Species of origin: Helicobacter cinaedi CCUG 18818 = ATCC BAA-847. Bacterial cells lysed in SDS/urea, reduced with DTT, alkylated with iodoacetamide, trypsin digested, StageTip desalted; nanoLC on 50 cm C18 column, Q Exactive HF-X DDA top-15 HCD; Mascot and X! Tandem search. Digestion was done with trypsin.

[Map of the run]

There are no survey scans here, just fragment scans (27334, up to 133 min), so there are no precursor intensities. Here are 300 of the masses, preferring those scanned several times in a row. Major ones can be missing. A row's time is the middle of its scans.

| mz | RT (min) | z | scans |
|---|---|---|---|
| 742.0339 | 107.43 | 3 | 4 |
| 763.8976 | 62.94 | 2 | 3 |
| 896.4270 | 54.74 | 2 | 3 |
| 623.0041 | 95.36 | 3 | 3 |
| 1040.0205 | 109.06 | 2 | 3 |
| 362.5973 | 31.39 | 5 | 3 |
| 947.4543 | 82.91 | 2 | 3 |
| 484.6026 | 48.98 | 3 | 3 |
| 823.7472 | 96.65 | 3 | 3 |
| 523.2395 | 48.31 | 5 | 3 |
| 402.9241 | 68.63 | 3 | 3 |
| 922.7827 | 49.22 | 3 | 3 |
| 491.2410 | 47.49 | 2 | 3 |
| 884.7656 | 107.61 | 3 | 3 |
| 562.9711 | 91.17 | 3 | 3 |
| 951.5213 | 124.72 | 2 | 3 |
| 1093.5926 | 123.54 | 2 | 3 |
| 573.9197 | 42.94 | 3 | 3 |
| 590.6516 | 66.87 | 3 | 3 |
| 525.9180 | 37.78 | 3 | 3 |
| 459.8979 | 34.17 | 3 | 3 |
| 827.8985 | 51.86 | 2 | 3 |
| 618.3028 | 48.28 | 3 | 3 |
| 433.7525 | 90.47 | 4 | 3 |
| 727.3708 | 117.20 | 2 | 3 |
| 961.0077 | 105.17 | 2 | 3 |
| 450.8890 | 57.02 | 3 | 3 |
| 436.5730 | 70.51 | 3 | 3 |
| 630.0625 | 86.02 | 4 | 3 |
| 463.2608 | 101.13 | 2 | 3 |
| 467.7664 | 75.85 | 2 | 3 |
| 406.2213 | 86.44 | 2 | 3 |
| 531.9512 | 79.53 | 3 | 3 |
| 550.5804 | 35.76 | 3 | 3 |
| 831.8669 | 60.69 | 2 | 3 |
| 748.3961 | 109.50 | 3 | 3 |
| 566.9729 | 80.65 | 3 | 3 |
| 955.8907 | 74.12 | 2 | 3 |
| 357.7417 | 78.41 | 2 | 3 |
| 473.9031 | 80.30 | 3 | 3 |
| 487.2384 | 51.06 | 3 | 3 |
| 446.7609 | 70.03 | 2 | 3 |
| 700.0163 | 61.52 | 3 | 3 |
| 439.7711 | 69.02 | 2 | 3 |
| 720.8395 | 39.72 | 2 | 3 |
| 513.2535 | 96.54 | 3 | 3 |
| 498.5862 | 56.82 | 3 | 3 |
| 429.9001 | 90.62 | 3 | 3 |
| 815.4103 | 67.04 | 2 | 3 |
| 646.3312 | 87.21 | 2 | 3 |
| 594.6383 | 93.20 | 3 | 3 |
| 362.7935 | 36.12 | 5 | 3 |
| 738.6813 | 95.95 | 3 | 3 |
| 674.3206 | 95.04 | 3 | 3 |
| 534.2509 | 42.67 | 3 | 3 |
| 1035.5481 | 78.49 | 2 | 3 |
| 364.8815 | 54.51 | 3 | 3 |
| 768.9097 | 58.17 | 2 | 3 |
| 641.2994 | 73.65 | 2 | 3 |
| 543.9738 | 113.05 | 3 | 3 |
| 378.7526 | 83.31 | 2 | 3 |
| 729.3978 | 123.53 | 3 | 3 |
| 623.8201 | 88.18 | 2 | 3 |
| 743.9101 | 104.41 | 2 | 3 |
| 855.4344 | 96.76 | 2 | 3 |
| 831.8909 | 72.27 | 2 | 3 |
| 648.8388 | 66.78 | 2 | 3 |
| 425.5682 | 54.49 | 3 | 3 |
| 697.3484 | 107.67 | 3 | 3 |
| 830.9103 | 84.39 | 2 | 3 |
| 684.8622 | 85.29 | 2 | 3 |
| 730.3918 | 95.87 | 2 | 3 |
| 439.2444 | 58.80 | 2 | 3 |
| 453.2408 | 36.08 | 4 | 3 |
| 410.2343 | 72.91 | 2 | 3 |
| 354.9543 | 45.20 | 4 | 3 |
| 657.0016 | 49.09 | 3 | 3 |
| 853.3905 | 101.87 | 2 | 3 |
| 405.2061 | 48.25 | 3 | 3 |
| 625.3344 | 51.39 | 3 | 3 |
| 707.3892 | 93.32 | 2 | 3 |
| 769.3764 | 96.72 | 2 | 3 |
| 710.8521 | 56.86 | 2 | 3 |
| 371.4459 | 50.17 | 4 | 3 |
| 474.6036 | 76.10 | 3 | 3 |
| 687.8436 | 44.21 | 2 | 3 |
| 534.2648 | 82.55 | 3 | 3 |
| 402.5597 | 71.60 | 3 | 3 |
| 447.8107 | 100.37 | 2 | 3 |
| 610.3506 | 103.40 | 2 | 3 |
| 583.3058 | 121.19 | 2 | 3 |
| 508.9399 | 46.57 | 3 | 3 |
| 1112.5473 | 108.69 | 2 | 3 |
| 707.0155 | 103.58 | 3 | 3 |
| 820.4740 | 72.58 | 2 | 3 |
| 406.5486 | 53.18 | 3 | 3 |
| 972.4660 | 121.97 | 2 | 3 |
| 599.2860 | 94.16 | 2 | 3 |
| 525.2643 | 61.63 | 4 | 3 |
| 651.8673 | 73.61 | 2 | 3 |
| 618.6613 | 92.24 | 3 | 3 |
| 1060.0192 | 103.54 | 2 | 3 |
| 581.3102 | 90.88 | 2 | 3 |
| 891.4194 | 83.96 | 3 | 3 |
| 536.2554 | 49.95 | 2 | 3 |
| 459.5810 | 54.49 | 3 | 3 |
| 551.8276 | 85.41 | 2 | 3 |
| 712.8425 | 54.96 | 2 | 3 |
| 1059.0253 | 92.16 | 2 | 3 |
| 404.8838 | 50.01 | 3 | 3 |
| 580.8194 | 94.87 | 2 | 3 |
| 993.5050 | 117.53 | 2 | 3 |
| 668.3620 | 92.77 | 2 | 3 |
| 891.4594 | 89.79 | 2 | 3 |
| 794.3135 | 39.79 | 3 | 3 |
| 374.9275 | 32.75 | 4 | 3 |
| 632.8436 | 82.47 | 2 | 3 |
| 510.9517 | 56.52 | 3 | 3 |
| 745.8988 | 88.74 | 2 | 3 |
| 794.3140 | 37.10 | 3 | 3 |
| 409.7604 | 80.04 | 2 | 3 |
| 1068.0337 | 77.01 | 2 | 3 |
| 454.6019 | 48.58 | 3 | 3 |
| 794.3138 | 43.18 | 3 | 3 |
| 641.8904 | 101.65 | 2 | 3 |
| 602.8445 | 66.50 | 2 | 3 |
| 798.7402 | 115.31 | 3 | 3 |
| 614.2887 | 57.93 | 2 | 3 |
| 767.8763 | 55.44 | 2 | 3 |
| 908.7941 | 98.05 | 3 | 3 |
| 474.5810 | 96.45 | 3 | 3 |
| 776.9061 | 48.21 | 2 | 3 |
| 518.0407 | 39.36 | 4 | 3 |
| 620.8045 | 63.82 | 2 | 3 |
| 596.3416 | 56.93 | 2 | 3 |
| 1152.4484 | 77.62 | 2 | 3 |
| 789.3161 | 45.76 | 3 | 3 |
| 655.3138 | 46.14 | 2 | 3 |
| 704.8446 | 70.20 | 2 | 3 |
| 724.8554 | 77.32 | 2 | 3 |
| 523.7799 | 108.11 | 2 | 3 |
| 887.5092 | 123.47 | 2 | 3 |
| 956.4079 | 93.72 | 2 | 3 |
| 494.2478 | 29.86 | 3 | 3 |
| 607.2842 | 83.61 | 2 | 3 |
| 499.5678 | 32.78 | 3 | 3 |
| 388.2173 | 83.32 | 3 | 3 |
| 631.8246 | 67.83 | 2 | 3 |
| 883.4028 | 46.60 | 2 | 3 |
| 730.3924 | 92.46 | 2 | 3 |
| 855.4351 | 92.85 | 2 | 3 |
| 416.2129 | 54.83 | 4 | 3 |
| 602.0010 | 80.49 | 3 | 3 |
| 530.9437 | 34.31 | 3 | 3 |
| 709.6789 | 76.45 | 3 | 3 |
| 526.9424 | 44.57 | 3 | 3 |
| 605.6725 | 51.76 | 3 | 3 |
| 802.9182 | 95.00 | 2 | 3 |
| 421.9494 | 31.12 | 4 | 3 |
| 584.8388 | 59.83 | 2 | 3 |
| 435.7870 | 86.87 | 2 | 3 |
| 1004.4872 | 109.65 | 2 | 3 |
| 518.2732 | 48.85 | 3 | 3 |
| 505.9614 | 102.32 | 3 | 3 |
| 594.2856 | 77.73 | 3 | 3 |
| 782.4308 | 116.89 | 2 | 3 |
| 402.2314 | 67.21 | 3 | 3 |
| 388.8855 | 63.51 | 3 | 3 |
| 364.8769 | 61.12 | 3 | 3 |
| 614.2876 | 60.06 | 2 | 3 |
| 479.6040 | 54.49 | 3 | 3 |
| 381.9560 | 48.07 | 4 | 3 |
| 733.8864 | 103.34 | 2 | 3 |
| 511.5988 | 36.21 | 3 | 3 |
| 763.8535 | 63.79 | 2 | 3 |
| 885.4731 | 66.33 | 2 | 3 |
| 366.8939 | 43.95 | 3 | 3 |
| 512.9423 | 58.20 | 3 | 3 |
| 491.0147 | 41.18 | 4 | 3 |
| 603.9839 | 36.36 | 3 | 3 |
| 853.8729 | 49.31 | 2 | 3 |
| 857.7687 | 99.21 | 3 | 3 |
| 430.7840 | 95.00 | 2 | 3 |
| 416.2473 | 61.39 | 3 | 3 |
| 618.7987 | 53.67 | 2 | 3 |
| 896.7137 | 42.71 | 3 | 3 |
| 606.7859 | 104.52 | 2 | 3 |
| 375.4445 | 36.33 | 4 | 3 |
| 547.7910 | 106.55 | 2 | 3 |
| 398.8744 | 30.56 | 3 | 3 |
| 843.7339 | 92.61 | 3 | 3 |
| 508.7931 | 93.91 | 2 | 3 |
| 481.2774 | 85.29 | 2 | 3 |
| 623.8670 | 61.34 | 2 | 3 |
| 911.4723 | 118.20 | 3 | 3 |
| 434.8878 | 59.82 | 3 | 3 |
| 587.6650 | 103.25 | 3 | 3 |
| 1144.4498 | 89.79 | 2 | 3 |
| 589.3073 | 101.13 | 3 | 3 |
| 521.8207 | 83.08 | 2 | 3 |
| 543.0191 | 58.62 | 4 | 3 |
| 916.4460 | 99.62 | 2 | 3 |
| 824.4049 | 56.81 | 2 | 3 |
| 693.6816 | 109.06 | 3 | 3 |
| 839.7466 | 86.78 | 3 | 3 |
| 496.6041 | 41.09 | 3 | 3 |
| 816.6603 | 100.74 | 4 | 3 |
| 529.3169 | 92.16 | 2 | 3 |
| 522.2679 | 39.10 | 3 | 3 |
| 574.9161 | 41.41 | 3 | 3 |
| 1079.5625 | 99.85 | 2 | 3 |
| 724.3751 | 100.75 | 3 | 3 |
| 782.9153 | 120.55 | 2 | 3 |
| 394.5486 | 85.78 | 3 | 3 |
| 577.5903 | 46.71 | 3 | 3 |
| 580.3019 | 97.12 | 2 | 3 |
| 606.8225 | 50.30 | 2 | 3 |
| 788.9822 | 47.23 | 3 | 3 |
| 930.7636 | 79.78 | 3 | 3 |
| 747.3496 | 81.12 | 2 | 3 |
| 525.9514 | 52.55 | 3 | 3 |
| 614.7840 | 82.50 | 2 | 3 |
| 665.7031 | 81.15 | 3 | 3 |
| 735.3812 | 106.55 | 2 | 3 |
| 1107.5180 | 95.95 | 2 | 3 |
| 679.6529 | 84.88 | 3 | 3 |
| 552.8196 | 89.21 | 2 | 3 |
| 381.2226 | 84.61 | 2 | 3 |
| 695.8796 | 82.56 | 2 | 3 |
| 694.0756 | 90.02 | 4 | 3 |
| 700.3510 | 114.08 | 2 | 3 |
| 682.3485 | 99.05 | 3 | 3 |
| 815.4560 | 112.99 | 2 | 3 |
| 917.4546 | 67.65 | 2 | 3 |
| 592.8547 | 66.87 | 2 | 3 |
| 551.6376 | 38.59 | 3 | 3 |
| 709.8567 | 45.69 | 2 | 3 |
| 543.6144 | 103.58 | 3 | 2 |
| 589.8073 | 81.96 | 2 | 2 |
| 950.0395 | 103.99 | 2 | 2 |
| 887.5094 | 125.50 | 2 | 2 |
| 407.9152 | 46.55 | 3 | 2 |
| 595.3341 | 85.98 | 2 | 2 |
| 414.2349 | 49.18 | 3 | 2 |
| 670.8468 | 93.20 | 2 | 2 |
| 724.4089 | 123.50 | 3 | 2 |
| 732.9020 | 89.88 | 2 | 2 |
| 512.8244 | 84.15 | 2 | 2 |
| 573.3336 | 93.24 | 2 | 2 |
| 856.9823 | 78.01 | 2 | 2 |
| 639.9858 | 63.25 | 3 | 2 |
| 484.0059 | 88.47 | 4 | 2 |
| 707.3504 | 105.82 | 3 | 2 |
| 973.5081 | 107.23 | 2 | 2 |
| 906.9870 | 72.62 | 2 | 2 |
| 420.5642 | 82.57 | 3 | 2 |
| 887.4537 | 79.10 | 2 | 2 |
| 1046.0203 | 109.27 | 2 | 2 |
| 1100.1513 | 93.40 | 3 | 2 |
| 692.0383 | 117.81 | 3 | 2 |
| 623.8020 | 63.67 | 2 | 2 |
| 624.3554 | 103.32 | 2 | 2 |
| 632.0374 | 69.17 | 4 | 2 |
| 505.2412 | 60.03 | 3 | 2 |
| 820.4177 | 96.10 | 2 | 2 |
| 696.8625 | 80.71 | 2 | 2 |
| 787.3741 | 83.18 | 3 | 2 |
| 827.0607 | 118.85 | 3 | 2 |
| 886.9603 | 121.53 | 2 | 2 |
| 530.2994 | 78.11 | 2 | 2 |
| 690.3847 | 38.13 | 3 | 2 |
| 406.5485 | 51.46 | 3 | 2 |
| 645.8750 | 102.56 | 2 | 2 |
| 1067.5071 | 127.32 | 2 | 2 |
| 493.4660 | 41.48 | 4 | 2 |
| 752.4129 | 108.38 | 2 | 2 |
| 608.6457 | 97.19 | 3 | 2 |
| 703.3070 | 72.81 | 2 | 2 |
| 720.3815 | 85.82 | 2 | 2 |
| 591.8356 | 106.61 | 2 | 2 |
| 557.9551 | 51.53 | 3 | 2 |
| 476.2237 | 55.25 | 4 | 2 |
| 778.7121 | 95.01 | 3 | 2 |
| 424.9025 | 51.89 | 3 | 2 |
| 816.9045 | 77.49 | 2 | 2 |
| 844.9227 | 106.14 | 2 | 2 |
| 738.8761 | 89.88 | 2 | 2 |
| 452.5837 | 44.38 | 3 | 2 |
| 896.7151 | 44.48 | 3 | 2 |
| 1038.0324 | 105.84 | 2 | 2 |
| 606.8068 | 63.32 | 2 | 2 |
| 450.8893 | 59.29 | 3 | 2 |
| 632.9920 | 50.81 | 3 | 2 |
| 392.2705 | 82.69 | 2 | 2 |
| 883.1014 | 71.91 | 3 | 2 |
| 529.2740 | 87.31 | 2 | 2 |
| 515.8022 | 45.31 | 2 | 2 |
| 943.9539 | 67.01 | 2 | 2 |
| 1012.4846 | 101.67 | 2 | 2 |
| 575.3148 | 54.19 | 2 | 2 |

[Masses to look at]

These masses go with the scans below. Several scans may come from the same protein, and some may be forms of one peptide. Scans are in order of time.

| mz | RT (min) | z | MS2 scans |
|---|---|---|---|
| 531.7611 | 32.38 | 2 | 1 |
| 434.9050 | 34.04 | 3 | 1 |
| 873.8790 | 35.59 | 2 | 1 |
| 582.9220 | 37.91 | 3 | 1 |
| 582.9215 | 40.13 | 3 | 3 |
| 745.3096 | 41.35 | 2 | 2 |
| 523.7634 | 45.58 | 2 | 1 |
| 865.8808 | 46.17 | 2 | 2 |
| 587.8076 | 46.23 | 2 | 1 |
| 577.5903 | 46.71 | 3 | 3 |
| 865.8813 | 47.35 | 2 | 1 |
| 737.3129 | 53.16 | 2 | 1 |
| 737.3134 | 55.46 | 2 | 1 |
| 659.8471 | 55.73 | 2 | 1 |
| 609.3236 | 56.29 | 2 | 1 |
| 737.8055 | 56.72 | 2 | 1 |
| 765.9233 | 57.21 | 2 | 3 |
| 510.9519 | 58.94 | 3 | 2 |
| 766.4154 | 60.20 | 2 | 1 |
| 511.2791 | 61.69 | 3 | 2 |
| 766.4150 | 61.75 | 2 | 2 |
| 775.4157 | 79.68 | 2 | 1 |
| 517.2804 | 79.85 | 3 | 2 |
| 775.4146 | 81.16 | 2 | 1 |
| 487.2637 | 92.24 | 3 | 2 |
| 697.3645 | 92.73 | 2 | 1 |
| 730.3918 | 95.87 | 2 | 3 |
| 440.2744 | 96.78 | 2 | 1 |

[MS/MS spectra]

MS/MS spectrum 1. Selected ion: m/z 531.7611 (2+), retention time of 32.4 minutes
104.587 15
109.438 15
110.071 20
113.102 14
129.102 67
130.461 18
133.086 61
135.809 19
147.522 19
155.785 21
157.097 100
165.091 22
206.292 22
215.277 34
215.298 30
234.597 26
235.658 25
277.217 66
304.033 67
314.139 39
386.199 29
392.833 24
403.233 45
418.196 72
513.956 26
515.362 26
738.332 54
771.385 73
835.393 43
Identified fragments: y6 = 738.33, y7 +P = 835.39, y7(2+) = 418.20, b2 +VG = 157.10, y7-CH4SO = 771.39, y7-CH4SO(2+) = 386.20, a2 = 129.10
Interpretation: VGAPSEVEM[Oxidation]K (fairly confident)
Protein: Chaperonin GroEL (groEL, A0AAI8QI73)

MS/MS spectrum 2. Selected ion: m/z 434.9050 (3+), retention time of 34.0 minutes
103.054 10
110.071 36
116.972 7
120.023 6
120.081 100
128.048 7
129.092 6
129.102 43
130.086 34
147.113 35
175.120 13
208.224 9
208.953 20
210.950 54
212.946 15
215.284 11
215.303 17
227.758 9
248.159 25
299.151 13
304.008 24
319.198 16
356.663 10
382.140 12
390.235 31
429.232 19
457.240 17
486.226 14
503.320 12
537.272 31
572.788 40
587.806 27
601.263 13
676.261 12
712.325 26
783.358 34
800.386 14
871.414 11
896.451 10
Identified fragments: y1 +K = 147.11, y2 +T = 248.16, y3 +A = 319.20, y4 +A = 390.24, y5 +L = 503.32, y11(2+) = 587.81, b7 = 800.39, b8(2+) +L = 457.24, y1-H2O = 129.10, y1-NH3 = 130.09, b5-NH3(2+) = 299.15, b6-NH3 = 712.33, b6-NH3(2+) = 356.66, b7-NH3 = 783.36, b8-NH3 = 896.45, precursor-NH3(3+) = 429.23
Interpretation: KDRVDDALAATK (confident)
Protein: Chaperonin GroEL (groEL, A0AAI8QI73)

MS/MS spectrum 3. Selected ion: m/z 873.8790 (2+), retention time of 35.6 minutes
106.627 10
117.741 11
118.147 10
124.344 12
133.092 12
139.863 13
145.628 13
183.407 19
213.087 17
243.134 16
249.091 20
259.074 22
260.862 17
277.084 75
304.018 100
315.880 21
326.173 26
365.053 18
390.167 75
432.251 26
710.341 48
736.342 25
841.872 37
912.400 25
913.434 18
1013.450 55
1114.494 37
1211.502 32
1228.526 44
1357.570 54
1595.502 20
Identified fragments: y3 +REK = 432.25, y5 +YD = 710.34, y7 +SD = 912.40, y8 +T = 1013.45, y9 +T = 1114.49, y10 +N = 1228.53, y11 +E = 1357.57, b2 +M[Oxidation]E = 277.08, b3 +I = 390.17, y10-NH3 = 1211.50, b2-CH4SO = 213.09, b2-H2O = 259.07, a2 = 249.09, precursor-CH4SO(2+) = 841.87, int EI = 243.13
Interpretation: M[Oxidation]EIENTTSDYDREK (confident)
Protein: Chaperonin GroEL (groEL, A0AAI8QI73)

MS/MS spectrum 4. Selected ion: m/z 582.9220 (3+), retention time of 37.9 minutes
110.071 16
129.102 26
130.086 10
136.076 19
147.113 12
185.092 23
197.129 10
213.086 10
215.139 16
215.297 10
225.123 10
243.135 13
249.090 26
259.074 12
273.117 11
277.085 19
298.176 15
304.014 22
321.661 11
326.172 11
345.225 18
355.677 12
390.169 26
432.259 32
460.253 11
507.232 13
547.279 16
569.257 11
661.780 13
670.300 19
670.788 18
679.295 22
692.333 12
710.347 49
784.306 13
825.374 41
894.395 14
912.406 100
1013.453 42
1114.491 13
Same neutral mass as scan 3, at another charge, but 2 min later. The peaks in common include that scan's b2, b3, y3, y5, y7, y8 and y9.
Identified fragments: y1 +K = 147.11, y3 +RE = 432.26, y4 +D = 547.28, y5 +Y = 710.35, y5(2+) = 355.68, y6 +D = 825.37, y7 +S = 912.41, y8 +T = 1013.45, y8(2+) = 507.23, y9 +T = 1114.49, y11(2+) +EN = 679.30, b2 +M[Oxidation]E = 277.09, b3 +I = 390.17, y1-H2O = 129.10, y1-NH3 = 130.09, y5-H2O = 692.33, y7-H2O = 894.40, y11-NH3(2+) = 670.79, b2-CH4SO = 213.09, b2-H2O = 259.07, b3-CH4SO = 326.17, b5-CH4SO = 569.26, b6-CH4SO = 670.30, a2 = 249.09, int EI-CO = 215.14, int EI-H2O = 225.12, int EI = 243.14, imm Y = 136.08
Interpretation: M[Oxidation]EIENTTSDYDREK (confident)
Protein: Chaperonin GroEL (groEL, A0AAI8QI73)

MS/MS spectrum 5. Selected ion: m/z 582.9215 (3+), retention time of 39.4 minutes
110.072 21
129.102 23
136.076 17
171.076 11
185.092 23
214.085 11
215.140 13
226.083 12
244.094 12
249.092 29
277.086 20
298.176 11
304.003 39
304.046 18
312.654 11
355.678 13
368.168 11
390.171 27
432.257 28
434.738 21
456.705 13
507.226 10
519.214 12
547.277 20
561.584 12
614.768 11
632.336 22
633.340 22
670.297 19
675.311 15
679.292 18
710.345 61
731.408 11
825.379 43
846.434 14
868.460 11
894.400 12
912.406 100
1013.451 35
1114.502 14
The same neutral mass as scan 3, in a different charge state, but 4 min later. The peaks in common include that scan's b2, b3, y3, y5, y7, y8 and y9.
Identified fragments: y3 +REK = 432.26, y4 +D = 547.28, y5 +Y = 710.35, y5(2+) = 355.68, y6 +D = 825.38, y7 +S = 912.41, y7(2+) = 456.71, y8 +T = 1013.45, y8(2+) = 507.23, y9 +T = 1114.50, y10(2+) +N = 614.77, y11(2+) +E = 679.29, b2 +M[Oxidation]E = 277.09, b3 +I = 390.17, b4 +E = 519.21, y1-H2O = 129.10, y7-H2O = 894.40, y11-H2O(2+) = 670.30, a2 = 249.09, precursor-CH4SO(3+) = 561.58, int EN-H2O = 226.08, int EN = 244.09, imm Y = 136.08
Interpretation: M[Oxidation]EIENTTSDYDREK (confident)
Protein: Chaperonin GroEL (groEL, A0AAI8QI73)

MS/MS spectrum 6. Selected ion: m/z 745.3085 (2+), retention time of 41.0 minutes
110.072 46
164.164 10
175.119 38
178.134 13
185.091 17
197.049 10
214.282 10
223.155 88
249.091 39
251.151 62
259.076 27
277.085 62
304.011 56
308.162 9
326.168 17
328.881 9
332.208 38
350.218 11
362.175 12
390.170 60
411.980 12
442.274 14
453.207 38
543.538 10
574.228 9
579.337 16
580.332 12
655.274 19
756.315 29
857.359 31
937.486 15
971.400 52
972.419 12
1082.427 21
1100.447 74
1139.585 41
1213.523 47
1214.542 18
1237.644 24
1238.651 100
Compared with scan 5, the neutral mass is about 257.14 Da lighter. The peaks in common include scan 5's b2 and b3. Moved by the same mass: scan 5's y3 to 175.12 (y1 here), y5 to 453.21 (y3 here), y7 to 655.27 (y5 here), y8 to 756.32 (y6 here), y9 to 857.36 (y7 here).
Identified fragments: y1 +R = 175.12, y3 +YD = 453.21, y5 +SD = 655.27, y6 +T = 756.32, y7 +T = 857.36, y8 +N = 971.40, y9 +E = 1100.45, y10 +I = 1213.52, b2 +M[Oxidation]E = 277.09, b3 +I = 390.17, y9-H2O = 1082.43, b2-H2O = 259.08, b3-CH4SO = 326.17, a2 = 249.09, a3 = 362.18
Interpretation: M[Oxidation]EIENTTSDYDR (confident)
Protein: Chaperonin GroEL (groEL, A0AAI8QI73)
Further peaks fit a co-eluting peptide: HIVTTEVEHPAVR (2+, m/z 744.40): b2 = 251.15, b3 = 350.22, y4 = 442.27, y5 = 579.34, y11 = 1237.64

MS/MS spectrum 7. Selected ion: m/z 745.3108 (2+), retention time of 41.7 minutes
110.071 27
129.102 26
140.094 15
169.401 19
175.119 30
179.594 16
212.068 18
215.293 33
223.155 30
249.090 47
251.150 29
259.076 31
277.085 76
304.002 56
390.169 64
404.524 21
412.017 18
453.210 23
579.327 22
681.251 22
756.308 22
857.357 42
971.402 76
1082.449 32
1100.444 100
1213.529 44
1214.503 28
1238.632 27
Same precursor as scan 6. Recurring here: that scan's b3, y1, y3, y6, y7, y8, y9 and y10.
Identified fragments: y1 +R = 175.12, y3 +YD = 453.21, y6 +TSD = 756.31, y7 +T = 857.36, y8 +N = 971.40, y9 +E = 1100.44, y10 +I = 1213.53, b2 +M[Oxidation]E = 277.09, b3 +I = 390.17, y9-H2O = 1082.45, b2-H2O = 259.08, a2 = 249.09
Interpretation: M[Oxidation]EIENTTSDYDR (confident)
Protein: Chaperonin GroEL (groEL, A0AAI8QI73)

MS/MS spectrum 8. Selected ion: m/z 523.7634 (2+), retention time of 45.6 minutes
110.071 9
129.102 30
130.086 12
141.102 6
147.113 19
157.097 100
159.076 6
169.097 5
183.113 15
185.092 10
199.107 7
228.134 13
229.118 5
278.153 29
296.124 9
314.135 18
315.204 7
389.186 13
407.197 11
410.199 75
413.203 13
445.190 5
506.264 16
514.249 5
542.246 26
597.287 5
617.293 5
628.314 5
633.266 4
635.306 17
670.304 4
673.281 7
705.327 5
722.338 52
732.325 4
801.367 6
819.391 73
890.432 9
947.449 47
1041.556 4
Relative to scan 1, this peptide measures about 16.00 Da lighter. Recurring here: that scan's b2. Moved by the same mass, divided by the ion's charge: scan 1's y6 to 722.34, y7 to 819.39, y7(2+) to 410.20.
Identified fragments: y1 +K = 147.11, y2 +M = 278.15, y3 +E = 407.20, y4 +V = 506.26, y5 +E = 635.31, y6 +S = 722.34, y7 +P = 819.39, y7(2+) = 410.20, y8 +A = 890.43, y9 +G = 947.45, b2 +VG = 157.10, b3 +A = 228.13, y1-NH3 = 130.09, y3-H2O = 389.19, y5-H2O = 617.29, a2 = 129.10, int AP-CO = 141.10, int AP = 169.10, int PS = 185.09, int EV = 229.12, int PSE-H2O = 296.12, int PSE = 314.14, int PSEV = 413.20, int SEVE = 445.19, int PSEVE = 542.25, int PSEVEM = 673.28
Interpretation: VGAPSEVEMK (confident)
Protein: Chaperonin GroEL (groEL, A0AAI8QI73)

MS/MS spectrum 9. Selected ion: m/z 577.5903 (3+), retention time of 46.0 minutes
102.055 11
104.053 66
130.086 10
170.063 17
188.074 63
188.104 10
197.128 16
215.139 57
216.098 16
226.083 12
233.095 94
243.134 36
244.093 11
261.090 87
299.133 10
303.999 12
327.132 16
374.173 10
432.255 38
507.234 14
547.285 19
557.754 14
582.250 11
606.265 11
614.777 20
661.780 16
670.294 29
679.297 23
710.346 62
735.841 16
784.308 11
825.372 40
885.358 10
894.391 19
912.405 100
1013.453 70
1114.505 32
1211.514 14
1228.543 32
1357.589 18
Relative to scan 5, the neutral mass is about 15.99 Da lighter. Shared peaks include scan 5's y5, y6, y7, y8, y8(2+), y9, y10(2+) and y11(2+). Moved by the same mass: scan 5's b2 to 261.09, b3 to 374.17.
Identified fragments: y3 +REK = 432.26, y4 +D = 547.29, y5 +Y = 710.35, y6 +D = 825.37, y7 +S = 912.41, y8 +T = 1013.45, y8(2+) = 507.23, y9 +T = 1114.51, y9(2+) = 557.75, y10 +N = 1228.54, y10(2+) = 614.78, y11 +E = 1357.59, y11(2+) = 679.30, y12(2+) +I = 735.84, b2 +ME = 261.09, b3 +I = 374.17, y1-NH3 = 130.09, y7-H2O = 894.39, y10-NH3 = 1211.51, y10-NH3(2+) = 606.27, y11-H2O(2+) = 670.29, b13-NH3(2+) = 784.31, a2 = 233.10, int NT-CO = 188.10, int EI-CO = 215.14, int NT = 216.10, int EN-H2O = 226.08, int EI = 243.13, int EN = 244.09, imm E = 102.06, imm M = 104.05
Interpretation: MEIENTTSDYDREK (confident)
Protein: Chaperonin GroEL (groEL, A0AAI8QI73)

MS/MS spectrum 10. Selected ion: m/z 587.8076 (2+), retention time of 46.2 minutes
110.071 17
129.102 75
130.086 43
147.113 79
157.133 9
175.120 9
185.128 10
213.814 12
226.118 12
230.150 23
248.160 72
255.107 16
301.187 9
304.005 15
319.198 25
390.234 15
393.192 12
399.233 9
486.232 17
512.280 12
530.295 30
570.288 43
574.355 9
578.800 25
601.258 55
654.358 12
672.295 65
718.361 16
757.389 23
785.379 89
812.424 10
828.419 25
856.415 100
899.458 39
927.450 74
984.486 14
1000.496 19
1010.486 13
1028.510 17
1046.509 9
Relative to scan 2, the neutral mass is about 128.09 Da lighter. Recurring here: scan 2's y1, y2, y3 and y4. Shifted by that mass, divided by the ion's charge: scan 2's b7 to 672.30 (b6 here), b8(2+) to 393.19 (b7(2+) here).
Identified fragments: y1 +K = 147.11, y2 +T = 248.16, y3 +A = 319.20, y4 +A = 390.23, y6 +AL = 574.36, y10(2+) = 530.30, b4 = 486.23, b5 +D = 601.26, b6 +A = 672.30, b7 +L = 785.38, b7(2+) = 393.19, b8 +A = 856.42, b9 +A = 927.45, b10 +T = 1028.51, y1-H2O = 129.10, y1-NH3 = 130.09, y2-H2O = 230.15, y3-H2O = 301.19, b2-NH3 = 255.11, b10-H2O = 1010.49, a8 = 828.42, a9 = 899.46, precursor-H2O(2+) = 578.80, int AL-CO = 157.13, int AL = 185.13
Interpretation: DRVDDALAATK (confident)
Protein: Chaperonin GroEL (groEL, A0AAI8QI73)

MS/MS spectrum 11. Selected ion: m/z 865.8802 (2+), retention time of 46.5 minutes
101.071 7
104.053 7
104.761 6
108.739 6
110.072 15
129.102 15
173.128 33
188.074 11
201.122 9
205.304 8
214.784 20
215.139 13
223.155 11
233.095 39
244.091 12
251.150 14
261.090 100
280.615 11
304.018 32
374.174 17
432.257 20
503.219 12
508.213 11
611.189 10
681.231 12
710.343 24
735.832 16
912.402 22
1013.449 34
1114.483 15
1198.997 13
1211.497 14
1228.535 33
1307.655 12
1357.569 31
The same neutral mass as scan 9, at another charge. The peaks in common include scan 9's y3, y5, y7, y8, y9, y10, y11 and y12(2+).
Identified fragments: y3 +REK = 432.26, y5 +YD = 710.34, y7 +SD = 912.40, y8 +T = 1013.45, y9 +T = 1114.48, y10 +N = 1228.54, y11 +E = 1357.57, y12(2+) +I = 735.83, b2 +ME = 261.09, b3 +I = 374.17, b4 +E = 503.22, y1-H2O = 129.10, y10-NH3 = 1211.50, a2 = 233.10, int EN = 244.09, imm M = 104.05
Interpretation: MEIENTTSDYDREK (confident)
Protein: Chaperonin GroEL (groEL, A0AAI8QI73)

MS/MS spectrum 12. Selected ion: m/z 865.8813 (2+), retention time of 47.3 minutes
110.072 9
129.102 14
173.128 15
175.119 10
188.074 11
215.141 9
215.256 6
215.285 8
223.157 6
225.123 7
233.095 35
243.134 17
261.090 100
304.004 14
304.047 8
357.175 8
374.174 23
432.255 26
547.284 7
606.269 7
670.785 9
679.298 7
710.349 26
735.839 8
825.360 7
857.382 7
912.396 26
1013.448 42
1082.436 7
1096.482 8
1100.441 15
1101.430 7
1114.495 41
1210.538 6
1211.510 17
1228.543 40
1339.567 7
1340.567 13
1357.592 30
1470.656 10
The same neutral mass as scan 9, in a different charge state. Shared peaks include scan 9's y6, y7, y8, y9, y10, y11, y11(2+) and y12(2+).
Identified fragments: y3 +REK = 432.26, y4 +D = 547.28, y5 +Y = 710.35, y6 +D = 825.36, y7 +S = 912.40, y8 +T = 1013.45, y9 +T = 1114.50, y10 +N = 1228.54, y11 +E = 1357.59, y11(2+) = 679.30, y12 +I = 1470.66, y12(2+) = 735.84, b2 +ME = 261.09, b3 +I = 374.17, y1-H2O = 129.10, y9-H2O = 1096.48, y10-H2O = 1210.54, y10-NH3 = 1211.51, y10-NH3(2+) = 606.27, y11-H2O = 1339.57, y11-NH3 = 1340.57, y11-NH3(2+) = 670.79, a2 = 233.10, precursor-NH3(2+) = 857.38, int EI-H2O = 225.12, int EI = 243.13, int IEN = 357.18
Interpretation: MEIENTTSDYDREK (confident)
Protein: Chaperonin GroEL (groEL, A0AAI8QI73)

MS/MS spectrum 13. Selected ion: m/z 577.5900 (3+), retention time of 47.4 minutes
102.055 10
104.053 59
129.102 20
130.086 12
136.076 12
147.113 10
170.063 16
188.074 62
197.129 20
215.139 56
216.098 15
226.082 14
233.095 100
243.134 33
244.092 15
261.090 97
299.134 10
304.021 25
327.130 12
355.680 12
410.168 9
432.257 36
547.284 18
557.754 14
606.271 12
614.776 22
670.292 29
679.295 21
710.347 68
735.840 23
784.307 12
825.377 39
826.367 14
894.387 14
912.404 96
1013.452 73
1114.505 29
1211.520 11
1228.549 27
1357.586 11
Same neutral mass as scan 12, in a different charge state and at about the same time. Recurring here: that scan's y6, y7, y8, y9, y10, y11, y11(2+) and y12(2+).
Identified fragments: y1 +K = 147.11, y3 +RE = 432.26, y4 +D = 547.28, y5 +Y = 710.35, y5(2+) = 355.68, y6 +D = 825.38, y7 +S = 912.40, y8 +T = 1013.45, y9 +T = 1114.51, y9(2+) = 557.75, y10 +N = 1228.55, y10(2+) = 614.78, y11 +E = 1357.59, y11(2+) = 679.30, y12(2+) +I = 735.84, b2 +ME = 261.09, y1-H2O = 129.10, y1-NH3 = 130.09, y7-H2O = 894.39, y10-NH3 = 1211.52, y11-H2O(2+) = 670.29, a2 = 233.10, int EI-CO = 215.14, int NT = 216.10, int EN-H2O = 226.08, int EI = 243.13, int EN = 244.09, imm E = 102.06, imm M = 104.05, imm Y = 136.08
Interpretation: MEIENTTSDYDREK (confident)
Protein: Chaperonin GroEL (groEL, A0AAI8QI73)

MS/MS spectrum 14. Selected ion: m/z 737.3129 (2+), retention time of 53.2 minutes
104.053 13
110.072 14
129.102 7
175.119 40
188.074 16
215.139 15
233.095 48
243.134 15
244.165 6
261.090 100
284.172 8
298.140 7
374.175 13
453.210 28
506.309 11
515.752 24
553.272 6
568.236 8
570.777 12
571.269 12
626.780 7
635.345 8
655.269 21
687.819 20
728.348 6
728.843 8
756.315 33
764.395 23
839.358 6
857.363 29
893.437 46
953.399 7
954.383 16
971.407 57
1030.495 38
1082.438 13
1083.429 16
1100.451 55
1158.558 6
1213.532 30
Relative to scan 6, this peptide measures about 15.99 Da lighter. Recurring here: scan 6's y1, y3, y5, y6, y7, y8, y9 and y10. Shifted by that mass: that scan's b2 to 261.09, b3 to 374.18.
Identified fragments: y1 +R = 175.12, y3 +YD = 453.21, y4 +D = 568.24, y5 +S = 655.27, y6 +T = 756.32, y7 +T = 857.36, y8 +N = 971.41, y9 +E = 1100.45, y10 +I = 1213.53, b2 +ME = 261.09, b3 +I = 374.18, y7-H2O = 839.36, y8-H2O = 953.40, y8-NH3 = 954.38, y9-H2O = 1082.44, y9-NH3 = 1083.43, a2 = 233.10, int EI-CO = 215.14, int EI = 243.13, imm M = 104.05
Interpretation: MEIENTTSDYDR (confident)
Protein: Chaperonin GroEL (groEL, A0AAI8QI73)

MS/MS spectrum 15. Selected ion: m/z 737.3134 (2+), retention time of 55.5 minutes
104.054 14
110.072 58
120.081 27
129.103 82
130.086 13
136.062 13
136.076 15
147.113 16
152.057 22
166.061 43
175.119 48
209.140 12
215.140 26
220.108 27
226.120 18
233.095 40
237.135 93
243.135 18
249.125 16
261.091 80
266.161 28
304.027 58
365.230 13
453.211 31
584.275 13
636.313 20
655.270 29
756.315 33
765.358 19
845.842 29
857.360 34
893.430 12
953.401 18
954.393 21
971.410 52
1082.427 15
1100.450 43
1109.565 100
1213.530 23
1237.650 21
The same precursor as scan 14, but 2 min later. The peaks in common include scan 14's y1, y3, y5, y6, y7, y8, y9 and y10.
Identified fragments: y1 +R = 175.12, y3 +YD = 453.21, y5 +SD = 655.27, y6 +T = 756.32, y7 +T = 857.36, y8 +N = 971.41, y9 +E = 1100.45, y10 +I = 1213.53, b2 +ME = 261.09, y8-H2O = 953.40, a2 = 233.10, imm M = 104.05, imm Y = 136.08
Interpretation: MEIENTTSDYDR (confident)
Protein: Chaperonin GroEL (groEL, A0AAI8QI73)

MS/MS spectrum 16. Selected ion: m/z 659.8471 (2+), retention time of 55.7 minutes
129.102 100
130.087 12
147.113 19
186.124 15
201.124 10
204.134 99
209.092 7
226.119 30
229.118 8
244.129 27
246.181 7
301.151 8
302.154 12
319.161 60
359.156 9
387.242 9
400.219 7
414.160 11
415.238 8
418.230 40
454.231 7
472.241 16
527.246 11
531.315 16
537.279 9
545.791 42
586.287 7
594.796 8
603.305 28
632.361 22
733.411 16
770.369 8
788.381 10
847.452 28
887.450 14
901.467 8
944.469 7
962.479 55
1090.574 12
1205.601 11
Identified fragments: y1 +K = 147.11, y2 +G = 204.13, y3 +D = 319.16, y4 +V = 418.23, y5 +I = 531.32, y6 +T = 632.36, y7 +T = 733.41, y8 +N = 847.45, y9 +D = 962.48, y10 +K = 1090.57, y10(2+) = 545.79, y11 +D = 1205.60, y11(2+) = 603.31, b2 +ID = 229.12, b4 +KD = 472.24, b5 +N = 586.29, b7 +TT = 788.38, b8 +I = 901.47, y1-H2O = 129.10, y1-NH3 = 130.09, y2-H2O = 186.12, y3-H2O = 301.15, y4-H2O = 400.22, y9-H2O = 944.47, y10-NH3(2+) = 537.28, y11-NH3(2+) = 594.80, b4-H2O = 454.23, b7-H2O = 770.37, a2 = 201.12, int DK = 244.13, int DKD = 359.16
Interpretation: IDKDNTTIVDGK (confident)
Protein: Chaperonin GroEL (groEL, A0AAI8QI73)

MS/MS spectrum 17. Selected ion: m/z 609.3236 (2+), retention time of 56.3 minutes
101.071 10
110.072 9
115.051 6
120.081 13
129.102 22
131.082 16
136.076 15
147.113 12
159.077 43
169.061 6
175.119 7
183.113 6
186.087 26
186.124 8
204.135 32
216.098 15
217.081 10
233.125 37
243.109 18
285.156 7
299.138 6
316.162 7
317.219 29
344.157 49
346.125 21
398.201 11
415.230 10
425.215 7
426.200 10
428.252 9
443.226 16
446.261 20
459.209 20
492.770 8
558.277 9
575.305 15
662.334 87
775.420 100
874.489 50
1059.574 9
Identified fragments: y1 +K = 147.11, y2 +G = 204.14, y3 +L = 317.22, y4 +E = 446.26, y5 +E = 575.31, y6 +S = 662.33, y7 +I = 775.42, y8 +V = 874.49, y10 +GQ = 1059.57, b2 +TG = 159.08, b3 +G = 216.10, b4 +Q = 344.16, b5 +V = 443.23, y1-H2O = 129.10, y2-H2O = 186.12, y4-H2O = 428.25, y5-NH3 = 558.28, y9-H2O(2+) = 492.77, b5-H2O = 425.22, b5-NH3 = 426.20, a2 = 131.08, a4 = 316.16, a5 = 415.23, int GG = 115.05, int GQ = 186.09, int SE = 217.08, int GGQ = 243.11, int GQV = 285.16, int SEE = 346.13, int ISEE = 459.21, imm Q = 101.07
Interpretation: TGGQVISEELGK (confident)
Protein: Chaperonin GroEL (groEL, A0AAI8QI73)

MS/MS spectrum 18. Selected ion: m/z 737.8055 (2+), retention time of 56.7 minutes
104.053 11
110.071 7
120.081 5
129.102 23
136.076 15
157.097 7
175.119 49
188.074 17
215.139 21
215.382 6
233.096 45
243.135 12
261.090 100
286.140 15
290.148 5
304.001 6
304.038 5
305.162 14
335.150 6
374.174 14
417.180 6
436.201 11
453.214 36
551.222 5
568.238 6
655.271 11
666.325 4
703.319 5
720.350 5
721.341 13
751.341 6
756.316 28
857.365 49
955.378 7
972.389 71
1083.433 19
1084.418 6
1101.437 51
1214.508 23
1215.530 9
Against scan 15, this peptide measures about 0.98 Da heavier. Recurring here: scan 15's b2, y1, y3, y5, y6 and y7. Moved by the same mass: that scan's y8 to 972.39, y9 to 1101.44, y10 to 1214.51.
Identified fragments: y1 +R = 175.12, y2 +D = 290.15, y3 +Y = 453.21, y4 +D = 568.24, y5 +S = 655.27, y6 +T = 756.32, y7 +T = 857.37, y8 +N[Deamidated] = 972.39, y9 +E = 1101.44, y9(2+) = 551.22, y10 +I = 1214.51, b2 +ME = 261.09, b3 +I = 374.17, y8-NH3 = 955.38, y9-H2O = 1083.43, y9-NH3 = 1084.42, a2 = 233.10, int EI-CO = 215.14, int EI = 243.14, imm M = 104.05, imm Y = 136.08
Interpretation: MEIEN[Deamidated]TTSDYDR (confident)
Protein: Chaperonin GroEL (groEL, A0AAI8QI73)

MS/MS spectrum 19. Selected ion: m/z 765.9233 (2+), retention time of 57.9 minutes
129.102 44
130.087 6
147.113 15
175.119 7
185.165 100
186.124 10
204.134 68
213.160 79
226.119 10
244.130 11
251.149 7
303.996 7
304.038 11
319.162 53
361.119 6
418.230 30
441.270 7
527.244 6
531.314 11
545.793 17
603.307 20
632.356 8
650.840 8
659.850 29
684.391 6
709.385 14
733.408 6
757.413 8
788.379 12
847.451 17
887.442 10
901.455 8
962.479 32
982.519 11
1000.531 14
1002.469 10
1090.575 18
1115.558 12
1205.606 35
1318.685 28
Against scan 16, the neutral mass is about 212.15 Da heavier. The peaks in common include that scan's y6, y7, y8, y9, y10, y10(2+), y11 and y11(2+). Moved by the same mass: scan 16's b2 to 441.27 (b4 here), b4 to 684.39 (b6 here), b7 to 1000.53 (b9 here).
Identified fragments: y1 +K = 147.11, y2 +G = 204.13, y3 +D = 319.16, y4 +V = 418.23, y5 +I = 531.31, y6 +T = 632.36, y7 +T = 733.41, y8 +N = 847.45, y9 +D = 962.48, y10 +K = 1090.58, y10(2+) = 545.79, y11 +D = 1205.61, y11(2+) = 603.31, y12 +I = 1318.69, y12(2+) = 659.85, y13(2+) +V = 709.39, b2 +IV = 213.16, b4 +ID = 441.27, b6 +KD = 684.39, b9 +NTT = 1000.53, y1-H2O = 129.10, y1-NH3 = 130.09, y2-H2O = 186.12, y12-H2O(2+) = 650.84, b9-H2O = 982.52, a2 = 185.17, precursor-NH3(2+) = 757.41, int DK = 244.13
Interpretation: IVIDKDNTTIVDGK (confident)
Protein: Chaperonin GroEL (groEL, A0AAI8QI73)

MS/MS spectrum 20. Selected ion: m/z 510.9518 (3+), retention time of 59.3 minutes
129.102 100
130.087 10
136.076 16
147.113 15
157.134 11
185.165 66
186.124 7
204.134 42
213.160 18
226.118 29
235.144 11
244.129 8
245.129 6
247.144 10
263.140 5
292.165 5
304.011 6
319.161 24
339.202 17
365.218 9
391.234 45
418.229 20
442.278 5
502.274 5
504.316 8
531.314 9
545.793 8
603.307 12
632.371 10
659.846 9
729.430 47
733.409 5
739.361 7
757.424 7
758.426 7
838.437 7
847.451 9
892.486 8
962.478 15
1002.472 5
Same neutral mass as scan 19, in a different charge state. Recurring here: that scan's y4, y5, y7, y8, y9, y10(2+), y11(2+) and y12(2+).
Identified fragments: y1 +K = 147.11, y2 +G = 204.13, y3 +D = 319.16, y4 +V = 418.23, y5 +I = 531.31, y7 +TT = 733.41, y8 +N = 847.45, y9 +D = 962.48, y10(2+) +K = 545.79, y11(2+) +D = 603.31, y12(2+) +I = 659.85, b2 +IV = 213.16, y1-H2O = 129.10, y1-NH3 = 130.09, y2-H2O = 186.12, a2 = 185.17, int DK = 244.13
Interpretation: IVIDKDNTTIVDGK (confident)
Protein: Chaperonin GroEL (groEL, A0AAI8QI73)

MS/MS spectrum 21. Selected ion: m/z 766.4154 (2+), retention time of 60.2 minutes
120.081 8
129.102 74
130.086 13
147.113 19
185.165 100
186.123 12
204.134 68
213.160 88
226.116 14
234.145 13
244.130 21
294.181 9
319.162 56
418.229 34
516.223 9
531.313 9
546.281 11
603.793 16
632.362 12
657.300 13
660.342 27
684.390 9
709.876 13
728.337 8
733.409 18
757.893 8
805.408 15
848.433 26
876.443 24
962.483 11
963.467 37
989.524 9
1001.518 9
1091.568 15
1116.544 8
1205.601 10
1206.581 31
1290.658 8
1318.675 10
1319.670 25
Against scan 20, this peptide measures about 0.98 Da heavier. Recurring here: scan 20's b2, y1, y2, y3, y4, y5 and y7. Moved by the same mass, divided by the ion's charge: scan 20's y8 to 848.43, y9 to 963.47, y10(2+) to 546.28, y11(2+) to 603.79, y12(2+) to 660.34.
Identified fragments: y1 +K = 147.11, y2 +G = 204.13, y3 +D = 319.16, y4 +V = 418.23, y5 +I = 531.31, y6 +T = 632.36, y7 +T = 733.41, y8 +N[Deamidated] = 848.43, y9 +D = 963.47, y10 +K = 1091.57, y10(2+) = 546.28, y11 +D = 1206.58, y11(2+) = 603.79, y12 +I = 1319.67, y12(2+) = 660.34, y13(2+) +V = 709.88, b2 +IV = 213.16, b6 = 684.39, b9 +N[Deamidated]TT = 1001.52, y1-H2O = 129.10, y1-NH3 = 130.09, y2-H2O = 186.12, a2 = 185.17, precursor-NH3(2+) = 757.89, int DK = 244.13
Interpretation: IVIDKDN[Deamidated]TTIVDGK (confident)
Protein: Chaperonin GroEL (groEL, A0AAI8QI73)

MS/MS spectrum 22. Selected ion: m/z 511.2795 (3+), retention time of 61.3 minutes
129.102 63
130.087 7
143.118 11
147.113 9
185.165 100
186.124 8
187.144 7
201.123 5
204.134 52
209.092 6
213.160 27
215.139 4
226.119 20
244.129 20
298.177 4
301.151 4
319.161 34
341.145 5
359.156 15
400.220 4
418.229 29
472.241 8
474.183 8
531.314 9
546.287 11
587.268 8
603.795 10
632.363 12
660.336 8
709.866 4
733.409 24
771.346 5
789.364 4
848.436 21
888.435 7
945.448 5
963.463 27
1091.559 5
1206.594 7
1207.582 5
Same neutral mass as scan 21, at another charge. The peaks in common include scan 21's y8, y9, y10, y10(2+), y11, y11(2+), y12(2+) and y13(2+).
Identified fragments: y1 +K = 147.11, y2 +G = 204.13, y3 +D = 319.16, y4 +V = 418.23, y5 +I = 531.31, y6 +T = 632.36, y7 +T = 733.41, y8 +N[Deamidated] = 848.44, y9 +D = 963.46, y10 +K = 1091.56, y10(2+) = 546.29, y11 +D = 1206.59, y11(2+) = 603.80, y12(2+) +I = 660.34, y13(2+) +V = 709.87, b2 +IV = 213.16, y1-H2O = 129.10, y1-NH3 = 130.09, y2-H2O = 186.12, y3-H2O = 301.15, y4-H2O = 400.22, y9-H2O = 945.45, a2 = 185.17, int TI-CO = 187.14, int TI = 215.14, int DK = 244.13, int DKD = 359.16, int IDKD = 472.24, int DKDN[Deamidated] = 474.18
Interpretation: IVIDKDN[Deamidated]TTIVDGK (confident)
Protein: Chaperonin GroEL (groEL, A0AAI8QI73)

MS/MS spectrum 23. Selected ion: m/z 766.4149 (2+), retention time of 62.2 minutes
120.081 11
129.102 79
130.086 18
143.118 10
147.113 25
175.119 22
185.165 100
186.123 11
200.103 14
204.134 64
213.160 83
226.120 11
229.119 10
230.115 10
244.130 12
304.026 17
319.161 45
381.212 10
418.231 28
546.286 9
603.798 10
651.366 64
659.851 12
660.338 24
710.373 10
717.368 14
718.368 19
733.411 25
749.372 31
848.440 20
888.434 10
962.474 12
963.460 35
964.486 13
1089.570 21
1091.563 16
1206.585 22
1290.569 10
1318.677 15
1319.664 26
The same precursor as scan 21, but 2 min later. The peaks in common include scan 21's y8, y9, y10, y10(2+), y11, y11(2+), y12 and y12(2+).
Identified fragments: y1 +K = 147.11, y2 +G = 204.13, y3 +D = 319.16, y4 +V = 418.23, y7 +TTI = 733.41, y8 +N[Deamidated] = 848.44, y9 +D = 963.46, y10 +K = 1091.56, y10(2+) = 546.29, y11 +D = 1206.59, y11(2+) = 603.80, y12 +I = 1319.66, y12(2+) = 660.34, b2 +IV = 213.16, y1-H2O = 129.10, y1-NH3 = 130.09, y2-H2O = 186.12, a2 = 185.17, int ID = 229.12, int DK = 244.13
Interpretation: IVIDKDN[Deamidated]TTIVDGK (confident)
Protein: Chaperonin GroEL (groEL, A0AAI8QI73)

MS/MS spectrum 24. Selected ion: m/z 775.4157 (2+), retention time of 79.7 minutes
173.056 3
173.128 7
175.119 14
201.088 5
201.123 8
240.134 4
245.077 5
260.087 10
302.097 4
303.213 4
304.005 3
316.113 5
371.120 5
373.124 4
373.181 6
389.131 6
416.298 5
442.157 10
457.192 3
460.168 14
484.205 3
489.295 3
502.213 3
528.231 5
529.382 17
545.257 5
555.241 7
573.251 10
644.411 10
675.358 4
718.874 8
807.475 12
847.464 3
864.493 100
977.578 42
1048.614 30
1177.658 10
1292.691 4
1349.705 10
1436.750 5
Identified fragments: y1 +R = 175.12, y2 +K = 303.21, y3 +I = 416.30, y4 +I = 529.38, y5 +D = 644.41, y6 +Y = 807.48, y7 +G = 864.49, y8 +I = 977.58, y8(2+) = 489.30, y9 +A = 1048.61, y10 +E = 1177.66, y11 +D = 1292.69, y12 +G = 1349.71, y12(2+) = 675.36, y13 +S = 1436.75, y13(2+) = 718.87, b2 +LS = 201.12, b5 +GDE = 502.21, b6 +A = 573.25, y7-NH3 = 847.46, b3-H2O = 240.13, b5-H2O = 484.21, b6-H2O = 555.24, a2 = 173.13, a6 = 545.26, int GD = 173.06, int EA = 201.09, int DE = 245.08, int SGD = 260.09, int GDE = 302.10, int DEA = 316.11, int SGDE = 389.13
Interpretation: LSGDEAIGYDIIKR (confident)
Protein: Chaperonin GroEL (groEL, A0AAI8QI73)

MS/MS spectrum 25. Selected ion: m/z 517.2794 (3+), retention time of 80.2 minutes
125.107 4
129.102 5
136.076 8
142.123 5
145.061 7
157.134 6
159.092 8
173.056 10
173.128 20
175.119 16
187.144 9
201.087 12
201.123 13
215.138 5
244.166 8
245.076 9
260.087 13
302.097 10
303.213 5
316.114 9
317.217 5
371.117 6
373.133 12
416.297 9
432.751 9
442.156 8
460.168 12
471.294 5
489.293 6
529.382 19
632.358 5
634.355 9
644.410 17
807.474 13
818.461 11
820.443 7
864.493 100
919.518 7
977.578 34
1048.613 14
The same neutral mass as scan 24, at another charge. The peaks in common include scan 24's y3, y4, y5, y6, y7, y8, y8(2+) and y9.
Identified fragments: y1 +R = 175.12, y2 +K = 303.21, y3 +I = 416.30, y4 +I = 529.38, y5 +D = 644.41, y6 +Y = 807.47, y7 +G = 864.49, y7(2+) = 432.75, y8 +I = 977.58, y8(2+) = 489.29, y9 +A = 1048.61, b2 +LS = 201.12, a2 = 173.13, int SG = 145.06, int GD = 173.06, int EA = 201.09, int DE = 245.08, int SGD = 260.09, int GDE = 302.10, int DEA = 316.11, int GDEA = 373.13, imm Y = 136.08
Interpretation: LSGDEAIGYDIIKR (confident)
Protein: Chaperonin GroEL (groEL, A0AAI8QI73)

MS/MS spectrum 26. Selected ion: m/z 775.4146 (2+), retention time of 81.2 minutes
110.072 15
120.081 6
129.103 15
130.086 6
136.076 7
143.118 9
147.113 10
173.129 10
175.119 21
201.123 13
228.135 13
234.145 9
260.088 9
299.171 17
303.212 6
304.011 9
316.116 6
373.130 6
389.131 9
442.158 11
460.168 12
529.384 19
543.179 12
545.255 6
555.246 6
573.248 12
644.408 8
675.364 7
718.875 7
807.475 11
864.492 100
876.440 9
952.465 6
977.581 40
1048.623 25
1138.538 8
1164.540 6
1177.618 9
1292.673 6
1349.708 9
Same neutral mass as scan 25, in a different charge state. The peaks in common include scan 25's y1, y2, y4, y5, y6, y7, y8 and y9.
Identified fragments: y1 +R = 175.12, y2 +K = 303.21, y4 +II = 529.38, y5 +D = 644.41, y6 +Y = 807.48, y7 +G = 864.49, y8 +I = 977.58, y9 +A = 1048.62, y11 +DE = 1292.67, y12 +G = 1349.71, y12(2+) = 675.36, y13(2+) +S = 718.88, b2 +LS = 201.12, b6 = 573.25, b6-H2O = 555.25, a2 = 173.13, a6 = 545.26, int SGD = 260.09, int DEA = 316.12, int SGDE = 389.13, imm Y = 136.08
Interpretation: LSGDEAIGYDIIKR (confident)
Protein: Chaperonin GroEL (groEL, A0AAI8QI73)

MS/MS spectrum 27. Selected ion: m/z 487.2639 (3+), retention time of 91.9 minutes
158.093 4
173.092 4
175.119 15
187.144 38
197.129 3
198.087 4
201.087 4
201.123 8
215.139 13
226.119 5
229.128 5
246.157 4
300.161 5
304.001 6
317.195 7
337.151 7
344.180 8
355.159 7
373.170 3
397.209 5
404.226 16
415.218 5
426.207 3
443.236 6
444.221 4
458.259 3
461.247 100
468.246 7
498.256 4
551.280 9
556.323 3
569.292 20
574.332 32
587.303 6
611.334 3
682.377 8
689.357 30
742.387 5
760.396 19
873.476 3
Identified fragments: y1 +R = 175.12, y2 +A = 246.16, y3 +A = 317.20, y4 +S = 404.23, y5 +G = 461.25, y6 +L = 574.33, y7 +D = 689.36, y8 +A = 760.40, y9 +I = 873.48, b2 +TL = 215.14, b3 +E = 344.18, b4 +A = 415.22, b6 +AT = 587.30, y1-NH3 = 158.09, y2-NH3 = 229.13, y5-H2O = 443.24, y5-NH3 = 444.22, y6-H2O = 556.32, y8-H2O = 742.39, b2-H2O = 197.13, b4-H2O = 397.21, b5-H2O = 468.25, b6-H2O = 569.29, b7-H2O = 682.38, a2 = 187.14, int AT = 173.09, int EA = 201.09, int EAAT = 373.17
Interpretation: TLEAATIADLGSAAR (confident)
Protein: Chaperonin GroEL (groEL, A0AAI8QI73)

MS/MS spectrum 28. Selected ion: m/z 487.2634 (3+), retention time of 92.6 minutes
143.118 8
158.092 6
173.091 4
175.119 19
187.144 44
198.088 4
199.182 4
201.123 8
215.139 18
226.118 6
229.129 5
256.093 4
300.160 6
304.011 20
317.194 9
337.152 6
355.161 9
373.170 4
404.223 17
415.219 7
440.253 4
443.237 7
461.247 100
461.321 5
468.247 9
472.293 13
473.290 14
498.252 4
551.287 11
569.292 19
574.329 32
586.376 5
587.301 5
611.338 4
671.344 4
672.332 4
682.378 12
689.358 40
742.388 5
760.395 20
The same precursor as scan 27. Shared peaks include scan 27's b6, y1, y3, y4, y5, y6, y7 and y8.
Identified fragments: y1 +R = 175.12, y3 +AA = 317.19, y4 +S = 404.22, y5 +G = 461.25, y6 +L = 574.33, y7 +D = 689.36, y8 +A = 760.40, b2 +TL = 215.14, b4 +EA = 415.22, b6 +AT = 587.30, y1-NH3 = 158.09, y2-NH3 = 229.13, y5-H2O = 443.24, y7-H2O = 671.34, y7-NH3 = 672.33, y8-H2O = 742.39, b5-H2O = 468.25, b6-H2O = 569.29, b7-H2O = 682.38, a2 = 187.14, int AT = 173.09, int EAAT = 373.17
Interpretation: TLEAATIADLGSAAR (confident)
Protein: Chaperonin GroEL (groEL, A0AAI8QI73)

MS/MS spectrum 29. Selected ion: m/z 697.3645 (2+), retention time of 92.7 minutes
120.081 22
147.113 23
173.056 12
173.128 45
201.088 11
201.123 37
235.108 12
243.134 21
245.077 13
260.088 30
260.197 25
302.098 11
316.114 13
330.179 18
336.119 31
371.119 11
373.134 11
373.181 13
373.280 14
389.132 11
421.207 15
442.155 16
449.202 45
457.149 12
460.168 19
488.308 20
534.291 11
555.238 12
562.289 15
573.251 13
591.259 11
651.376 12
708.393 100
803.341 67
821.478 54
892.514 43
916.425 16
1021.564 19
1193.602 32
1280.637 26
Against scan 26, the neutral mass is about 156.10 Da lighter. Recurring here: scan 26's b2 and b6. Shifted by that mass: scan 26's y2 to 147.11 (y1 here), y4 to 373.28 (y3 here), y5 to 488.31 (y4 here), y6 to 651.38 (y5 here), y7 to 708.39 (y6 here).
Identified fragments: y1 +K = 147.11, y2 +I = 260.20, y3 +I = 373.28, y4 +D = 488.31, y5 +Y = 651.38, y6 +G = 708.39, y7 +I = 821.48, y8 +A = 892.51, y9 +E = 1021.56, y11 +GD = 1193.60, y12 +S = 1280.64, b2 +LS = 201.12, b6 = 573.25, b6-H2O = 555.24, a2 = 173.13, int GD = 173.06, int EA = 201.09, int DE = 245.08, int SGD = 260.09, int GDE = 302.10, int DEA = 316.11, int GYD = 336.12, int GDEA = 373.13, int SGDE = 389.13, int IGYD = 449.20
Interpretation: LSGDEAIGYDIIK (confident)
Protein: Chaperonin GroEL (groEL, A0AAI8QI73)

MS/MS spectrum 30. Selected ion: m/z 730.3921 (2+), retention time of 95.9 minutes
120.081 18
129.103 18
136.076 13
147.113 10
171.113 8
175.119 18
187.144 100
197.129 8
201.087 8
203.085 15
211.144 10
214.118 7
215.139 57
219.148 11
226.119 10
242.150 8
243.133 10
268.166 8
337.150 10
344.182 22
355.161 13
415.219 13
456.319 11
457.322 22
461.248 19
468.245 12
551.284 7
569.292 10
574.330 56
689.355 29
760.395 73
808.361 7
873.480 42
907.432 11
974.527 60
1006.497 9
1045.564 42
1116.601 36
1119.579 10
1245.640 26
Same neutral mass as scan 27, at another charge, but 4 min later. Recurring here: scan 27's b3, b4, y1, y5, y6, y7, y8 and y9.
Identified fragments: y1 +R = 175.12, y5 = 461.25, y6 +L = 574.33, y7 +D = 689.36, y8 +A = 760.40, y9 +I = 873.48, y10 +T = 974.53, y11 +A = 1045.56, y12 +A = 1116.60, y13 +E = 1245.64, b2 +TL = 215.14, b3 +E = 344.18, b4 +A = 415.22, b2-H2O = 197.13, b5-H2O = 468.25, b6-H2O = 569.29, a2 = 187.14, int LG = 171.11, int EA = 201.09, int LE = 243.13
Interpretation: TLEAATIADLGSAAR (confident)
Protein: Chaperonin GroEL (groEL, A0AAI8QI73)

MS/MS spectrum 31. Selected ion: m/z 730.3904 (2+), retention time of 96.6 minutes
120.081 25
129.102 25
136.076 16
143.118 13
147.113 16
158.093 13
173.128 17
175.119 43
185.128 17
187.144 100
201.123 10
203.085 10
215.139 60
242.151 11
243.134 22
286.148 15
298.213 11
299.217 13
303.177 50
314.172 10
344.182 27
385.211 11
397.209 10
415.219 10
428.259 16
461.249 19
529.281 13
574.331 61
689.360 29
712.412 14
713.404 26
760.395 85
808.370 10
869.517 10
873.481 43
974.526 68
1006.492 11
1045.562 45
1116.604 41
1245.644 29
The same neutral mass as scan 28, at another charge, but 4 min later. Shared peaks include scan 28's b2, b4, y1, y5, y6, y7 and y8.
Identified fragments: y1 +R = 175.12, y5 = 461.25, y6 +L = 574.33, y7 +D = 689.36, y8 +A = 760.40, y9 +I = 873.48, y10 +T = 974.53, y11 +A = 1045.56, y12 +A = 1116.60, y13 +E = 1245.64, b2 +TL = 215.14, b3 +E = 344.18, b4 +A = 415.22, y1-NH3 = 158.09, b4-H2O = 397.21, a2 = 187.14, int IA = 185.13, int LE = 243.13, int LEA = 314.17, int LEAA = 385.21
Interpretation: TLEAATIADLGSAAR (confident)
Protein: Chaperonin GroEL (groEL, A0AAI8QI73)

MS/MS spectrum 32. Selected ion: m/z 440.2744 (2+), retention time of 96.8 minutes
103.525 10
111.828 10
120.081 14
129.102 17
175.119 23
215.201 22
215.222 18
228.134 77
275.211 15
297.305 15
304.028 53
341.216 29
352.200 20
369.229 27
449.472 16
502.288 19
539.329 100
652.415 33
Identified fragments: -
Interpretation: no peptide assigned

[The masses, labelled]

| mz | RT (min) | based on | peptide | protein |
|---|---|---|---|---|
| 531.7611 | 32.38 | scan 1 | VGAPSEVEM[Oxidation]K | groEL |
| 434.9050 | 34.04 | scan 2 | KDRVDDALAATK | groEL |
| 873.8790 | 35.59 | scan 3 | M[Oxidation]EIENTTSDYDREK | groEL |
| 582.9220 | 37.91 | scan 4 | M[Oxidation]EIENTTSDYDREK | groEL |
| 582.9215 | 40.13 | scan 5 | M[Oxidation]EIENTTSDYDREK | groEL |
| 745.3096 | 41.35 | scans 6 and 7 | M[Oxidation]EIENTTSDYDR | groEL |
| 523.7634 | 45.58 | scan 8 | VGAPSEVEMK | groEL |
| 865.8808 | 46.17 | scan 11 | MEIENTTSDYDREK | groEL |
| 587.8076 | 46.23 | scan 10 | DRVDDALAATK | groEL |
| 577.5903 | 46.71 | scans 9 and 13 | MEIENTTSDYDREK | groEL |
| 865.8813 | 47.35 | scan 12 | MEIENTTSDYDREK | groEL |
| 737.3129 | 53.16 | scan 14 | MEIENTTSDYDR | groEL |
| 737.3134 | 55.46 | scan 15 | MEIENTTSDYDR | groEL |
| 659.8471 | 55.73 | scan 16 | IDKDNTTIVDGK | groEL |
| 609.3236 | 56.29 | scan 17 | TGGQVISEELGK | groEL |
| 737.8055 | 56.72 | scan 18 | MEIEN[Deamidated]TTSDYDR | groEL |
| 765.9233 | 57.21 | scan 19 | IVIDKDNTTIVDGK | groEL |
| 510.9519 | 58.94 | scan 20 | IVIDKDNTTIVDGK | groEL |
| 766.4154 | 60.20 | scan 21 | IVIDKDN[Deamidated]TTIVDGK | groEL |
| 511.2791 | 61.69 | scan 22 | IVIDKDN[Deamidated]TTIVDGK | groEL |
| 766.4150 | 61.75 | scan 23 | IVIDKDN[Deamidated]TTIVDGK | groEL |
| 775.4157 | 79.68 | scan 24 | LSGDEAIGYDIIKR | groEL |
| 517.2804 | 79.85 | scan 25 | LSGDEAIGYDIIKR | groEL |
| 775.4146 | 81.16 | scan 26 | LSGDEAIGYDIIKR | groEL |
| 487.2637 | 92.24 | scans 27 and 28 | TLEAATIADLGSAAR | groEL |
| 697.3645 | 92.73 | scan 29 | LSGDEAIGYDIIK | groEL |
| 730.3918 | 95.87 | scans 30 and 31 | TLEAATIADLGSAAR | groEL |
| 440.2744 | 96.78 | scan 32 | unknown | - |

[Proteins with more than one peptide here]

- Scans 1, 2, 3, 4, 5, 6, 7, 8, 9, 10, 11, 12, 13, 14, 15, 16, 17, 18, 19, 20, 21, 22, 23, 24, 25, 26, 27, 28, 29, 30 and 31: 11 peptides of Chaperonin GroEL (groEL, A0AAI8QI73). These scans cover residues 295-335, 350-363, 380-389, 392-403 and 429-442 of its 547 residues.